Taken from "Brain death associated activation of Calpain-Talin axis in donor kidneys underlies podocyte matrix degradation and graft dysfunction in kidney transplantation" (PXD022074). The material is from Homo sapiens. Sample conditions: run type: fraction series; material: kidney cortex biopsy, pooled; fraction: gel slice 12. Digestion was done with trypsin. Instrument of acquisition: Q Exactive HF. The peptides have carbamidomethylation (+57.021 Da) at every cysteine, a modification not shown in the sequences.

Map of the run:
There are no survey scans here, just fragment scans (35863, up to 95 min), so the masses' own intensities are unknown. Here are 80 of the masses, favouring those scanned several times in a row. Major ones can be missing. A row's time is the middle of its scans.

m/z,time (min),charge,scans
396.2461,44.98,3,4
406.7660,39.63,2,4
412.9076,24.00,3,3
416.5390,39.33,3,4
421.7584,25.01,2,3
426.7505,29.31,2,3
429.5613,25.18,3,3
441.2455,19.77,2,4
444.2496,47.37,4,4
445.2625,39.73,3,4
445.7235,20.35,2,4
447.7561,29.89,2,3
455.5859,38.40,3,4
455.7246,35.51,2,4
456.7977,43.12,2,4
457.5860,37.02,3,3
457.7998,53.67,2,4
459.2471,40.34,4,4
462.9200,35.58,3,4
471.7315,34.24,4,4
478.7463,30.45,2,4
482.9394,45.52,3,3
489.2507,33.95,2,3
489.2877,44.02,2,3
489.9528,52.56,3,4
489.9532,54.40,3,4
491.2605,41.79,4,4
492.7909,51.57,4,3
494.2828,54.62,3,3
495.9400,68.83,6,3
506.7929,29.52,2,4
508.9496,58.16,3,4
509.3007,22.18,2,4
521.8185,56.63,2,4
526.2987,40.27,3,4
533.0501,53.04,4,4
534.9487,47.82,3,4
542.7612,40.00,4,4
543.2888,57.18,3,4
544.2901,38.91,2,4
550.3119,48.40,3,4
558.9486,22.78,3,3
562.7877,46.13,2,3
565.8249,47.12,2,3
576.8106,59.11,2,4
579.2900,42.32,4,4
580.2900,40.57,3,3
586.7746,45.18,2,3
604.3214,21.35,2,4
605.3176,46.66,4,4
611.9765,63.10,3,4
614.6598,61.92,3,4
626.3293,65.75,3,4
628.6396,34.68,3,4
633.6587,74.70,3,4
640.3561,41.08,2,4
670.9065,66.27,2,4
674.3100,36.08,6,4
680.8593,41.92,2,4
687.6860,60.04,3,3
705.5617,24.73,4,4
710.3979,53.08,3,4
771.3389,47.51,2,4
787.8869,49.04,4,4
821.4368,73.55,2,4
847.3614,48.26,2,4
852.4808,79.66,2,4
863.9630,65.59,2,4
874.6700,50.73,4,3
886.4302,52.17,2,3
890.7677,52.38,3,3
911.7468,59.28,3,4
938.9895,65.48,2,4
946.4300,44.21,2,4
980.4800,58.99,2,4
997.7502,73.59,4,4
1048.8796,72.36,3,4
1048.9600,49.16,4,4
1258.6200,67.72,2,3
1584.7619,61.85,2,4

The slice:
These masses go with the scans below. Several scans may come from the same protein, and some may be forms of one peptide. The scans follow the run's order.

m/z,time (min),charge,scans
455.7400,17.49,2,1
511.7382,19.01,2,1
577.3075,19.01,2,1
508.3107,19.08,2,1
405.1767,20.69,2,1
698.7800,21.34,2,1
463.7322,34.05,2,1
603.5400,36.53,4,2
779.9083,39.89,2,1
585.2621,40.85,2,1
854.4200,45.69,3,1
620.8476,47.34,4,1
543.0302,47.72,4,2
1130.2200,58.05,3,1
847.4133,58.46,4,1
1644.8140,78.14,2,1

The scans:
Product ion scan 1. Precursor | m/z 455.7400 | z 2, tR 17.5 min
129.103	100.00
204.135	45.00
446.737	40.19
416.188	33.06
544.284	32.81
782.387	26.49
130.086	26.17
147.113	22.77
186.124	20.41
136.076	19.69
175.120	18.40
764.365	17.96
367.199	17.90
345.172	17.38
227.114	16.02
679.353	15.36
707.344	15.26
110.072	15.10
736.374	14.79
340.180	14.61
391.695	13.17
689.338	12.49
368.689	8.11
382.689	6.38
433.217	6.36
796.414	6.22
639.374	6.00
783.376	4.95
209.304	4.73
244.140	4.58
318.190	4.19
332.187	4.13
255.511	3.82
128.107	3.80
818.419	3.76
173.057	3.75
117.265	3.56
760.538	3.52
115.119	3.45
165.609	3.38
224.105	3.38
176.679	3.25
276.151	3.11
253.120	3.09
Putative peptide: SRGDKYGK - high
Protein: Probable cysteine--tRNA ligase, mitochondrial (CARS2, Q9HA77)
Assignments: {"129.10": "y1-H2O", "130.09": "y1-NH3", "136.08": "Y immonium", "147.11": "y1", "173.06": "int GD", "186.12": "y2-H2O", "204.14": "y2", "227.11": "b2-NH3", "244.14": "b2", "345.17": "b6-H2O++", "367.20": "y3", "382.69": "b7++", "416.19": "b4", "446.74": "p-H2O++", "544.28": "b5", "679.35": "a6", "689.34": "b6-H2O", "707.34": "b6", "736.37": "a7", "764.37": "b7"}

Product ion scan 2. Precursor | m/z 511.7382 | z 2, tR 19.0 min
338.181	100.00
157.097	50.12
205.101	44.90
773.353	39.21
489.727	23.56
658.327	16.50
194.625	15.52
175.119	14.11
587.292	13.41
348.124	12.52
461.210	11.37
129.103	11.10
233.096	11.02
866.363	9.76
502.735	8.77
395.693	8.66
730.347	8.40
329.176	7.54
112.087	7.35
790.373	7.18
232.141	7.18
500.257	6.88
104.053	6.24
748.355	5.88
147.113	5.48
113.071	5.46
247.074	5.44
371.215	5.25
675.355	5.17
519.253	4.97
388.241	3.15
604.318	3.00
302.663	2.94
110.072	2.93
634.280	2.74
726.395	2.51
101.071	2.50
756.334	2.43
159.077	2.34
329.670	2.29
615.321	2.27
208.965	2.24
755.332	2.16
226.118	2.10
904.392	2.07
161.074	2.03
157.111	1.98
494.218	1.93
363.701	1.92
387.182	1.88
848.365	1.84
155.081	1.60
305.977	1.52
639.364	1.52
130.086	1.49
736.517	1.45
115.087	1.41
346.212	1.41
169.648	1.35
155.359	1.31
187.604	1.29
Putative peptide: TMDASERGR - high
Protein: Aldehyde dehydrogenase 1A1 (ALDH1A1, P00352)
Assignments: {"104.05": "M immonium", "112.09": "R-NH3 immonium", "159.08": "int AS", "175.12": "y1", "205.10": "a2", "232.14": "y2", "233.10": "b2", "247.07": "int MD", "302.66": "y5++", "329.18": "y6-H2O++", "329.67": "y6-NH3++", "338.18": "y6++", "348.12": "b3", "371.22": "y3-NH3", "387.18": "y7-NH3++", "388.24": "y3", "395.69": "y7++", "461.21": "y8++", "500.26": "y4-NH3", "502.74": "p-H2O++", "587.29": "y5-NH3", "604.32": "y5", "658.33": "y6-NH3", "675.36": "y6", "773.35": "y7-NH3", "790.37": "y7", "848.37": "b8", "904.39": "y8-NH3"}

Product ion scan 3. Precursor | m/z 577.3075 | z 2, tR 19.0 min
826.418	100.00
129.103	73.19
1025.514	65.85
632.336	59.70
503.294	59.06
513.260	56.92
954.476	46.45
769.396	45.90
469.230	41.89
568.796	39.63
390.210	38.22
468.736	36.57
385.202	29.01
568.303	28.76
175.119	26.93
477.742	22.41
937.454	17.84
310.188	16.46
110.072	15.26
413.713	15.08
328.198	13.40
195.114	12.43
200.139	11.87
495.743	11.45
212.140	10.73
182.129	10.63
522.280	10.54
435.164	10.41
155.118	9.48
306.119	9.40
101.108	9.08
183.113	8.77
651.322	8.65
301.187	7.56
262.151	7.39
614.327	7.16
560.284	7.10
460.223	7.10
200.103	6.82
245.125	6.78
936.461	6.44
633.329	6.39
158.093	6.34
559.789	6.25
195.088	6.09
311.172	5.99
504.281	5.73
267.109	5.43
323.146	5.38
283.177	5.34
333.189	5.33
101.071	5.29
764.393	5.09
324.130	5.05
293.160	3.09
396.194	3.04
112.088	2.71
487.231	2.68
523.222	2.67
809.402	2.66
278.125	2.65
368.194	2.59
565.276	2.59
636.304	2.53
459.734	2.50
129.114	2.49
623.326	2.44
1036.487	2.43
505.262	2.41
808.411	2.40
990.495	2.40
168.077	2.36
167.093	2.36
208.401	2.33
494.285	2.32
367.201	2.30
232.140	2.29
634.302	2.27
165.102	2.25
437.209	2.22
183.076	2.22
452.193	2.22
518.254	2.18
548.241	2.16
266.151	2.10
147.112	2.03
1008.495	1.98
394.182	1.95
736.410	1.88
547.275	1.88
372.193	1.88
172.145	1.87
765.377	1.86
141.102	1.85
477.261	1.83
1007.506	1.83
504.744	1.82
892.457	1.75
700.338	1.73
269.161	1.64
Putative peptide: KAQGHELGASR - high
Protein: Choline dehydrogenase, mitochondrial (CHDH, Q8NE62)
Assignments: {"101.07": "Q immonium", "101.11": "a1", "110.07": "H immonium", "112.09": "R-NH3 immonium", "129.11": "R immonium", "158.09": "y1-NH3", "167.09": "int GH-CO", "172.15": "a2", "175.12": "y1", "182.13": "b2-H2O", "183.11": "b2-NH3", "195.09": "int GH", "200.10": "int AQ", "200.14": "b2", "245.13": "y2-NH3", "262.15": "y2", "267.11": "int HE", "306.12": "int GHE-H2O", "310.19": "b3-H2O", "311.17": "b3-NH3", "323.15": "int QGH", "324.13": "int GHE", "328.20": "b3", "333.19": "y3", "368.19": "b4-NH3", "385.20": "y7++", "390.21": "y4", "394.18": "int AQGH", "413.71": "y8++", "452.19": "int QGHE", "468.74": "y9-H2O++", "469.23": "y9-NH3++", "477.74": "y9++", "494.29": "a5", "503.29": "y5", "504.74": "y10-NH3++", "513.26": "y10++", "522.28": "b5", "568.30": "p-H2O++", "568.80": "p-NH3++", "614.33": "y6-H2O", "623.33": "a6", "632.34": "y6", "651.32": "b6", "769.40": "y7", "808.41": "y8-H2O", "826.42": "y8", "892.46": "b9", "936.46": "y9-H2O", "937.45": "y9-NH3", "954.48": "y9", "1007.51": "y10-H2O", "1008.50": "y10-NH3", "1025.51": "y10"}

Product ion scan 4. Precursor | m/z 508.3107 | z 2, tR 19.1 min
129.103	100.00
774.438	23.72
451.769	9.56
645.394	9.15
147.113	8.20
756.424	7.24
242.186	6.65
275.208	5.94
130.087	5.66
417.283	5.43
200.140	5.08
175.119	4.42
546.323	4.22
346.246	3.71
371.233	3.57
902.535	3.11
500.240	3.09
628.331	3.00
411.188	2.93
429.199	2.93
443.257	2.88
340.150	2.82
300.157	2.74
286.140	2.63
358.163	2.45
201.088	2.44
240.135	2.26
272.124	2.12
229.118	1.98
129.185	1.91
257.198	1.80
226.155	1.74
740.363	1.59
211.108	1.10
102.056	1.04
Putative peptide: LKEVEAAKK - high
Protein: Protein kinase C and casein kinase substrate in neurons protein 2 (PACSIN2, Q9UNF0)
Assignments: {"102.06": "E immonium", "129.10": "y1-H2O", "130.09": "y1-NH3", "147.11": "y1", "242.19": "b2", "257.20": "y2-H2O", "272.12": "int EAA", "275.21": "y2", "300.16": "int VEA", "340.15": "int EVE-H2O", "346.25": "y3", "358.16": "int EVE", "371.23": "b3", "417.28": "y4", "429.20": "int EVEA", "443.26": "y8-NH3++", "451.77": "y8++", "546.32": "y5", "645.39": "y6", "756.42": "y7-H2O", "774.44": "y7", "902.54": "y8"}

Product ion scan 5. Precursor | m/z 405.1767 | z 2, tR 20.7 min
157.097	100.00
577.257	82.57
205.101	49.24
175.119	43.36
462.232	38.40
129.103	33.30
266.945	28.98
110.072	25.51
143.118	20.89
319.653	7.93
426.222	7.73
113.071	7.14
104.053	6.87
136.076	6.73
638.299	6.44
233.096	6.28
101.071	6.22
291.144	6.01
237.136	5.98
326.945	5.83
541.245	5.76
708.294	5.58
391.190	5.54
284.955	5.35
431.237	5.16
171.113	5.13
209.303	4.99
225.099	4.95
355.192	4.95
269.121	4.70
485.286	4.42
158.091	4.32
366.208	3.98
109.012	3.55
Compared with scan 2, this peptide measures about 213.12 Da lighter. The peaks in common include that scan's b2 and y1. Moved by the same mass: that scan's y5 to 391.19 (y3 here), y6 to 462.23 (y4 here), y7 to 577.26 (y5 here).
Putative peptide: TMDASER - high
Protein: Aldehyde dehydrogenase 1A1 (ALDH1A1, P00352)
Assignments: {"104.05": "M immonium", "158.09": "y1-NH3", "175.12": "y1", "205.10": "a2", "233.10": "b2", "391.19": "y3", "462.23": "y4", "577.26": "y5", "708.29": "y6"}

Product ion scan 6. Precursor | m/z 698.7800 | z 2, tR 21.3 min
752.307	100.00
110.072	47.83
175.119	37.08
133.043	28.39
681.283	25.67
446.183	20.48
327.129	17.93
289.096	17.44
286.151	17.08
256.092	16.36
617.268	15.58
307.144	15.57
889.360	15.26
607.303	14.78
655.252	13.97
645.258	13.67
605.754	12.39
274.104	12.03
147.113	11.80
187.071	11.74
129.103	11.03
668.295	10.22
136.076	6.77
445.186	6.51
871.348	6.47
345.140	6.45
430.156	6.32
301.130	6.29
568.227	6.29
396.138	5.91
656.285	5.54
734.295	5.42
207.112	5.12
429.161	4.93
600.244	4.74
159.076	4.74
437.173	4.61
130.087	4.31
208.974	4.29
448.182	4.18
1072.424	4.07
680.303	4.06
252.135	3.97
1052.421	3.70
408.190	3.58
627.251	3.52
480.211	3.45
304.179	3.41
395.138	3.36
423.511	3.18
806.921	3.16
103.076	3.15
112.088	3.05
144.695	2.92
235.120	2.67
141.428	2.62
Putative peptide: ADSAYHPSCTCK - fairly high
Protein: Choline dehydrogenase, mitochondrial (CHDH, Q8NE62)
Assignments: {"110.07": "H immonium", "129.10": "y1-H2O", "130.09": "y1-NH3", "133.04": "C(cam) immonium", "136.08": "Y immonium", "147.11": "y1", "159.08": "a2", "187.07": "b2", "235.12": "int HP", "256.09": "b3-H2O", "274.10": "b3", "301.13": "int YH", "307.14": "y2", "327.13": "b4-H2O", "345.14": "b4", "408.19": "y3", "445.19": "y7++", "568.23": "y4", "605.75": "y10++", "617.27": "a6", "627.25": "b6-H2O", "645.26": "b6", "655.25": "y5", "734.30": "y6-H2O", "752.31": "y6", "871.35": "y7-H2O", "889.36": "y7", "1052.42": "y8", "1072.42": "b10-H2O"}

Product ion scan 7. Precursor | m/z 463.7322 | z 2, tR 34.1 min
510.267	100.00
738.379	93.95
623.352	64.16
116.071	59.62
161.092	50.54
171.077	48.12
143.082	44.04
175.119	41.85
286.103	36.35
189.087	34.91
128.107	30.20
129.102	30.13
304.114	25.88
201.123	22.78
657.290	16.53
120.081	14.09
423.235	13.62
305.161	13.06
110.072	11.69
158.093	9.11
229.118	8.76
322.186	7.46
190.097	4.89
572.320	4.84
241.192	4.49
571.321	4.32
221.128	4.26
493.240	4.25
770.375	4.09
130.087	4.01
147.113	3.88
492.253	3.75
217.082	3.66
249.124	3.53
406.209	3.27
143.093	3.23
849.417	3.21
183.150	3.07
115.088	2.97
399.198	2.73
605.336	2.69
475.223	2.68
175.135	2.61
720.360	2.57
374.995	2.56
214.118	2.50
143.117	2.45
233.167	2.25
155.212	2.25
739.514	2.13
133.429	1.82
Putative peptide: STDISTFR - high
Protein: GH3 domain-containing protein (GHDC, Q8N2G8)
Assignments: {"120.08": "F immonium", "158.09": "y1-NH3", "161.09": "a2", "171.08": "b2-H2O", "175.12": "y1", "189.09": "b2", "201.12": "int IS", "217.08": "int TD", "221.13": "int TF-CO", "229.12": "int DI", "249.12": "int TF", "286.10": "b3-H2O", "304.11": "b3", "305.16": "y2-NH3", "322.19": "y2", "406.21": "y3-NH3", "423.24": "y3", "492.25": "y4-H2O", "493.24": "y4-NH3", "510.27": "y4", "605.34": "y5-H2O", "623.35": "y5", "738.38": "y6"}

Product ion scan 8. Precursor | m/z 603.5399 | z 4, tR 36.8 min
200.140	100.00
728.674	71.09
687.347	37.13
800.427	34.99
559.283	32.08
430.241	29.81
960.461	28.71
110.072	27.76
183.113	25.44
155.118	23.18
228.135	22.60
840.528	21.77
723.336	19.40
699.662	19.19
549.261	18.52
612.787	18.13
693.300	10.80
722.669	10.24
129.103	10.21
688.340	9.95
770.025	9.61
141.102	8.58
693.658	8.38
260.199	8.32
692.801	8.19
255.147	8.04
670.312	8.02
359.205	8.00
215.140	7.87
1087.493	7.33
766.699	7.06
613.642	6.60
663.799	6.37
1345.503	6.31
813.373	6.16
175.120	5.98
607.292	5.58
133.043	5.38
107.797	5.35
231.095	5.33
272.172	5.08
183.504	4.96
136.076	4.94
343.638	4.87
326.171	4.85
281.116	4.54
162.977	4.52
Putative peptide: NLSEENRDKLDHCLQEASPR - high
Protein: GH3 domain-containing protein (GHDC, Q8N2G8)
Assignments: {"110.07": "H immonium", "133.04": "C(cam) immonium", "175.12": "y1", "200.14": "a2", "228.14": "b2", "255.15": "y2-NH3", "272.17": "y2", "359.21": "y3", "430.24": "y4", "549.26": "y9++", "559.28": "y5", "613.64": "y15+++", "670.31": "y6-NH3", "687.35": "y6", "699.66": "y17+++", "728.67": "y18+++", "800.43": "y7", "960.46": "y8"}

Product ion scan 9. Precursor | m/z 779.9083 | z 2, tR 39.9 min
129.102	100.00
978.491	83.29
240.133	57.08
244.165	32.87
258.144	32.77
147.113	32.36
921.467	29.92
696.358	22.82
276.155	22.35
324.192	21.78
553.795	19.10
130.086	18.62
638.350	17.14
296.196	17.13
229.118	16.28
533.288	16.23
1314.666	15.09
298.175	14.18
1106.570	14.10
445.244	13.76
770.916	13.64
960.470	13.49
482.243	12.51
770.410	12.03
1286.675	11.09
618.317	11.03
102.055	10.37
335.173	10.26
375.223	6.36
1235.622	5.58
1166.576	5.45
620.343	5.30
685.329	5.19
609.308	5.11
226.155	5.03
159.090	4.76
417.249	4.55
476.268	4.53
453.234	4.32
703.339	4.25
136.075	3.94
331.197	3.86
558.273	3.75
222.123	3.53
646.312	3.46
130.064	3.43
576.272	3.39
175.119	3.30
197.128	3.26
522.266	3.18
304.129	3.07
Putative peptide: [-17.0265]-QLVEKGPQYGTVEK - high
Protein: Protein kinase C and casein kinase substrate in neurons protein 2 (PACSIN2, Q9UNF0)
Assignments: {"102.06": "E immonium", "129.10": "y1-H2O", "130.09": "y1-NH3", "136.08": "Y immonium", "147.11": "y1", "197.13": "a2", "229.12": "int VE", "258.14": "y2-H2O", "276.16": "y2", "296.20": "a3", "324.19": "b3", "375.22": "y3", "453.23": "b4", "476.27": "y4", "533.29": "y5", "553.80": "y10++", "609.31": "y11-H2O++", "618.32": "y11++", "620.34": "b6-H2O", "638.35": "b6", "696.36": "y6", "921.47": "y8", "960.47": "y9-H2O", "978.49": "y9", "1166.58": "b11-H2O", "1235.62": "y11"}

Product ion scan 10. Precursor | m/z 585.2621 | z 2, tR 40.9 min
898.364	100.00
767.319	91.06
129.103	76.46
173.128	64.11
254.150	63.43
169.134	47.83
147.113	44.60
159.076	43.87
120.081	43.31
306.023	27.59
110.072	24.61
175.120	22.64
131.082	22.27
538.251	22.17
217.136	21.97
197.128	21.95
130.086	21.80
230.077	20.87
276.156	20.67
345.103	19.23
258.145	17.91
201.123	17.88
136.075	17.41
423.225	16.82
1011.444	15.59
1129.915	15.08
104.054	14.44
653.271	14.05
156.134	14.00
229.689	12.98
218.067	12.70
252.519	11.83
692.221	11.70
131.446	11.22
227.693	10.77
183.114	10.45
Putative peptide: ASLMNDDFEK - high
Protein: Protein kinase C and casein kinase substrate in neurons protein 2 (PACSIN2, Q9UNF0)
Assignments: {"104.05": "M immonium", "120.08": "F immonium", "129.10": "y1-H2O", "130.09": "y1-NH3", "131.08": "a2", "147.11": "y1", "159.08": "b2", "173.13": "int SL-CO", "183.11": "int SL-H2O", "201.12": "int SL", "230.08": "int ND", "254.15": "b3-H2O", "258.15": "y2-H2O", "276.16": "y2", "345.10": "int NDD", "423.23": "y3", "538.25": "y4", "767.32": "y6", "898.36": "y7", "1011.44": "y8"}

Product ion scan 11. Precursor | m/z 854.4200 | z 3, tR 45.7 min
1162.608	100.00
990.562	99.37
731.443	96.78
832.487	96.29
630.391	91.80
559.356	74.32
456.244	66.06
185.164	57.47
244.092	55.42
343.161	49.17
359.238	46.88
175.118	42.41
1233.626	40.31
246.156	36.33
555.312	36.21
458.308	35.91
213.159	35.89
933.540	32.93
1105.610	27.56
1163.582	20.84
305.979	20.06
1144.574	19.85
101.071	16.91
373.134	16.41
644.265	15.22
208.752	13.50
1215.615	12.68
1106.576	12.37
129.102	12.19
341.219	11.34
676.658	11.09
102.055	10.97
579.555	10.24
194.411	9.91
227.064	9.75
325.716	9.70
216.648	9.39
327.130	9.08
Putative peptide: not identified

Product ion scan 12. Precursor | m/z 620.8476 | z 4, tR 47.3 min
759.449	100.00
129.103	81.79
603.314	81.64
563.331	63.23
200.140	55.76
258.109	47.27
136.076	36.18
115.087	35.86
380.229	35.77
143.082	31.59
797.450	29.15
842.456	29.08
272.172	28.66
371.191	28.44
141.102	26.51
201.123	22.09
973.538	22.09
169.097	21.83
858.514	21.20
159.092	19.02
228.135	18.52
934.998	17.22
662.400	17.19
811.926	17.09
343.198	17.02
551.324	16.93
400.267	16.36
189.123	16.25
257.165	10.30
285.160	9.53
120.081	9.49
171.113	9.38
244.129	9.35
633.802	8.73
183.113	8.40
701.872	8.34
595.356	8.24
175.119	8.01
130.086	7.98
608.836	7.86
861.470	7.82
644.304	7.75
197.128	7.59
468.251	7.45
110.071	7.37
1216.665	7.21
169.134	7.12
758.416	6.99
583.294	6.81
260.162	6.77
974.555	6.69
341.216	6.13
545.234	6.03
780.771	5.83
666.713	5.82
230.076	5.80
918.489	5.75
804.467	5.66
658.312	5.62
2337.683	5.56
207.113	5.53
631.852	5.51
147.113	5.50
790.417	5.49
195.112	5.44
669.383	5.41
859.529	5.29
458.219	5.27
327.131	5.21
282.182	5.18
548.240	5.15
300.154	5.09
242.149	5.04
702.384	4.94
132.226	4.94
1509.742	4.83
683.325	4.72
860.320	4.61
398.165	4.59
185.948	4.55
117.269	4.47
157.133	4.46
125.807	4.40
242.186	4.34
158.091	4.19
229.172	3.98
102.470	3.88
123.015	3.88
Putative peptide: AADIIKGQPALWDKDVPVYKPR - high
Protein: Choline dehydrogenase, mitochondrial (CHDH, Q8NE62)
Assignments: {"115.09": "a2", "136.08": "Y immonium", "141.10": "int PA-CO", "143.08": "b2", "158.09": "y1-NH3", "159.09": "W immonium", "169.10": "int PA", "169.13": "int VP-CO", "175.12": "y1", "197.13": "int VP", "242.19": "int IK", "244.13": "int DK", "258.11": "b3", "272.17": "y2", "282.18": "int PAL", "300.15": "int ADI", "343.20": "a4", "371.19": "b4", "380.23": "y6++", "400.27": "y3", "468.25": "y11+++", "545.23": "int WDKD", "551.32": "y9++", "563.33": "y4", "595.36": "b6-NH3", "608.84": "y10++", "662.40": "y5", "669.38": "b7", "701.87": "y11++", "758.42": "y12++", "759.45": "y6", "797.45": "b8", "811.93": "b15++", "842.46": "y14++", "858.51": "y7", "861.47": "b16++", "935.00": "y16++", "973.54": "y8", "1216.67": "y10"}

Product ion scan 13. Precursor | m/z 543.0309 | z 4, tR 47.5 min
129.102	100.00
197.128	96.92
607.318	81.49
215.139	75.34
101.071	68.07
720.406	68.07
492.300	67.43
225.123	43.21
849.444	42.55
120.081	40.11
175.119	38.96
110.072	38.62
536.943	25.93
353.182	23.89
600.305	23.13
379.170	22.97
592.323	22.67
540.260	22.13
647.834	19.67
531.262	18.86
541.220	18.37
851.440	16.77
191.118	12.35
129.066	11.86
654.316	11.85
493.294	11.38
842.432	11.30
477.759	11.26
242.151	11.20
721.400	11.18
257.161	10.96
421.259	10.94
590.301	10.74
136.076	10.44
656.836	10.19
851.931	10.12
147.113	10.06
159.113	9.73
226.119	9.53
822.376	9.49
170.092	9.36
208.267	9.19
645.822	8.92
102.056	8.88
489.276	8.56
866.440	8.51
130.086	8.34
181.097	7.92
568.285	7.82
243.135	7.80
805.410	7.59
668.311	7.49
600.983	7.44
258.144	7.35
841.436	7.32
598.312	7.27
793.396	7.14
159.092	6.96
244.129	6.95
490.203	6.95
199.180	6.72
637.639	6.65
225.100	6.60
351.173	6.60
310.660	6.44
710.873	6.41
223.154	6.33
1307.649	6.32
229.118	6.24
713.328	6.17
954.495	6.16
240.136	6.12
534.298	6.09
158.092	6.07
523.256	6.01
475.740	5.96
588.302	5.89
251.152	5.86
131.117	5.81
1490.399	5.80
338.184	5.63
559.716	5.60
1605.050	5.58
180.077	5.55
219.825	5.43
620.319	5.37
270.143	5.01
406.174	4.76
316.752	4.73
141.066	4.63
Putative peptide: ELQPGSHIQSDKEIDAFVR - high
Protein: Choline dehydrogenase, mitochondrial (CHDH, Q8NE62)
Assignments: {"101.07": "Q immonium", "102.06": "a1", "110.07": "H immonium", "120.08": "F immonium", "158.09": "y1-NH3", "175.12": "y1", "215.14": "a2", "223.15": "int HI-CO", "225.12": "b2-H2O", "226.12": "int QP", "229.12": "int ID", "240.14": "int KE-H2O", "242.15": "int LQ", "243.14": "b2", "244.13": "int DK", "251.15": "int HI", "257.16": "y2-NH3", "258.14": "int KE", "338.18": "int SHI", "353.18": "b3-H2O", "379.17": "int PGSH", "421.26": "y3", "489.28": "y8++", "492.30": "y4", "590.30": "y10++", "600.31": "y16+++", "607.32": "y5", "620.32": "int PGSHIQ", "645.82": "y11-NH3++", "710.87": "y12++", "720.41": "y6", "842.43": "y15-H2O++", "849.44": "y7", "851.44": "y15++", "1307.65": "y11"}

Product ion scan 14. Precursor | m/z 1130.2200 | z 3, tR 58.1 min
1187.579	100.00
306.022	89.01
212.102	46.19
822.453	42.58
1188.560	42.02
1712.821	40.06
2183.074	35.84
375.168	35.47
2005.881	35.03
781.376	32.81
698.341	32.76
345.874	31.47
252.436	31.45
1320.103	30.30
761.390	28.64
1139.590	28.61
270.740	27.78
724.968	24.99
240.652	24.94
Putative peptide: SANPQDHPVIQPNYLSTETDIEDFRLCVK selected as M+2 - low
Protein: Choline dehydrogenase, mitochondrial (CHDH, Q8NE62), if the peptide is right
Assignments: {"375.17": "int PNY", "698.34": "y11++", "781.38": "b14++", "822.45": "y6", "1187.58": "b11", "1712.82": "y14", "2183.07": "y18-NH3"}

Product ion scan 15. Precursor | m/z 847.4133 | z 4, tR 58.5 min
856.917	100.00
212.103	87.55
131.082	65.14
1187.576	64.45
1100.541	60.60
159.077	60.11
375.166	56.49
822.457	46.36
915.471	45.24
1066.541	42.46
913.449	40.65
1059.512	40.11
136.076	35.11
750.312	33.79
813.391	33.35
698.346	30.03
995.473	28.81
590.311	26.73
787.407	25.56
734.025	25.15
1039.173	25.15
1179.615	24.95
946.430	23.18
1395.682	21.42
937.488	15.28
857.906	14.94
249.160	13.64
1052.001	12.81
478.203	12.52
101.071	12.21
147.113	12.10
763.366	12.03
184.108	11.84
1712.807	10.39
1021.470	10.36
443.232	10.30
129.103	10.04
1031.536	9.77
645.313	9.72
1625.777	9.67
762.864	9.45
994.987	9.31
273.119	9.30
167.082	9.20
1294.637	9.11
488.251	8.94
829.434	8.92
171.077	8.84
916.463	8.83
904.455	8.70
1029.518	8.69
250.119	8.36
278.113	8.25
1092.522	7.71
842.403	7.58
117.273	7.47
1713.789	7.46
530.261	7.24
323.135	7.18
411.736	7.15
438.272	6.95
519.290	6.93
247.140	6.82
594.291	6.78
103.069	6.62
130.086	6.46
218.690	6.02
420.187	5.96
Putative peptide: SANPQDHPVIQPNYLSTETDIEDFRLCVK - high
Protein: Choline dehydrogenase, mitochondrial (CHDH, Q8NE62)
Assignments: {"101.07": "Q immonium", "129.10": "y1-H2O", "130.09": "y1-NH3", "131.08": "a2", "136.08": "Y immonium", "147.11": "y1", "159.08": "b2", "184.11": "int NP-CO", "212.10": "int NP", "250.12": "int NY-CO", "273.12": "b3", "278.11": "int NY", "375.17": "int PNY", "411.74": "y6++", "438.27": "int PVIQ", "478.20": "int PQDH", "488.25": "int PNYL", "519.29": "y4", "530.26": "b10++", "590.31": "y9++", "594.29": "b11++", "698.35": "y11++", "734.03": "y18+++", "750.31": "b7", "762.86": "y12++", "763.37": "y12++ M+1", "813.39": "y13++", "822.46": "y6", "856.92": "y14++", "904.46": "y15-H2O++", "913.45": "y15++", "937.49": "y7", "946.43": "b9", "994.99": "y16++", "1052.00": "y17++", "1059.51": "b10", "1066.54": "y8", "1100.54": "y18++", "1179.62": "y9", "1187.58": "b11", "1294.64": "y10", "1395.68": "y11", "1625.78": "y13", "1712.81": "y14"}

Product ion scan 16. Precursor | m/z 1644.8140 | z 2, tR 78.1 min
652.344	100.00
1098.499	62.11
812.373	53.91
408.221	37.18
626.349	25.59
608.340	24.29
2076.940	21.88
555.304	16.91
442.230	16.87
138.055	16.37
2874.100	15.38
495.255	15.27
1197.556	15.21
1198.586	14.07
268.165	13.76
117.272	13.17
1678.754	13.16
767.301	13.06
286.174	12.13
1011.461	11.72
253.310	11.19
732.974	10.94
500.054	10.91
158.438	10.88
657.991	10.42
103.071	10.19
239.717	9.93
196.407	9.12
Putative peptide: AITISSALQAGTVWVNCYGVVSAQCPFGGFK - fairly high
Protein: Aldehyde dehydrogenase 1A1 (ALDH1A1, P00352)
Assignments: {"268.17": "b3-H2O", "286.17": "b3", "408.22": "y4", "555.30": "b6-H2O", "626.35": "b7-H2O", "652.34": "y6", "812.37": "y7", "1011.46": "y9", "1098.50": "y10", "1197.56": "y11"}

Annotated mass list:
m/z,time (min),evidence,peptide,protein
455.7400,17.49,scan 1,SRGDKYGK,CARS2
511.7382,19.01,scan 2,TMDASERGR,ALDH1A1
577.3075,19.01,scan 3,KAQGHELGASR,CHDH
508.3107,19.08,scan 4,LKEVEAAKK,PACSIN2
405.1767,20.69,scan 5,TMDASER,ALDH1A1
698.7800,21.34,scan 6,ADSAYHPSCTCK,CHDH
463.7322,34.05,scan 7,STDISTFR,GHDC
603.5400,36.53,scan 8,NLSEENRDKLDHCLQEASPR,GHDC
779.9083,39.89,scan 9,[-17.0265]-QLVEKGPQYGTVEK,PACSIN2
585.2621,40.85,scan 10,ASLMNDDFEK,PACSIN2
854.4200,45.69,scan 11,unassigned,-
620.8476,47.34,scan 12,AADIIKGQPALWDKDVPVYKPR,CHDH
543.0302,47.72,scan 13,ELQPGSHIQSDKEIDAFVR,CHDH
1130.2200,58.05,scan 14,SANPQDHPVIQPNYLSTETDIEDFRLCVK selected as M+2 (uncertain),"CHDH, if the peptide is right"
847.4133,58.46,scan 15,SANPQDHPVIQPNYLSTETDIEDFRLCVK,CHDH
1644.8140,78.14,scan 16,AITISSALQAGTVWVNCYGVVSAQCPFGGFK,ALDH1A1

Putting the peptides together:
- Scans 2, 5 and 16: 3 peptides of Aldehyde dehydrogenase 1A1 (ALDH1A1, P00352). These scans cover residues 79-87 and 440-470 of its 501 residues.
- Scans 3, 6, 12, 13 and 15: 5 peptides of Choline dehydrogenase, mitochondrial (CHDH, Q8NE62). These scans cover residues 169-179, 439-467, 485-503, 506-517 and 567-588 of its 594 residues. Scan 14 may belong here too.
- Scans 4, 9 and 10: 3 peptides of Protein kinase C and casein kinase substrate in neurons protein 2 (PACSIN2, Q9UNF0). These scans cover residues 68-81, 102-111 and 149-157 of its 486 residues.
- Scans 7 and 8: 2 peptides of GH3 domain-containing protein (GHDC, Q8N2G8). These scans cover residues 87-94 and 450-469 of its 530 residues.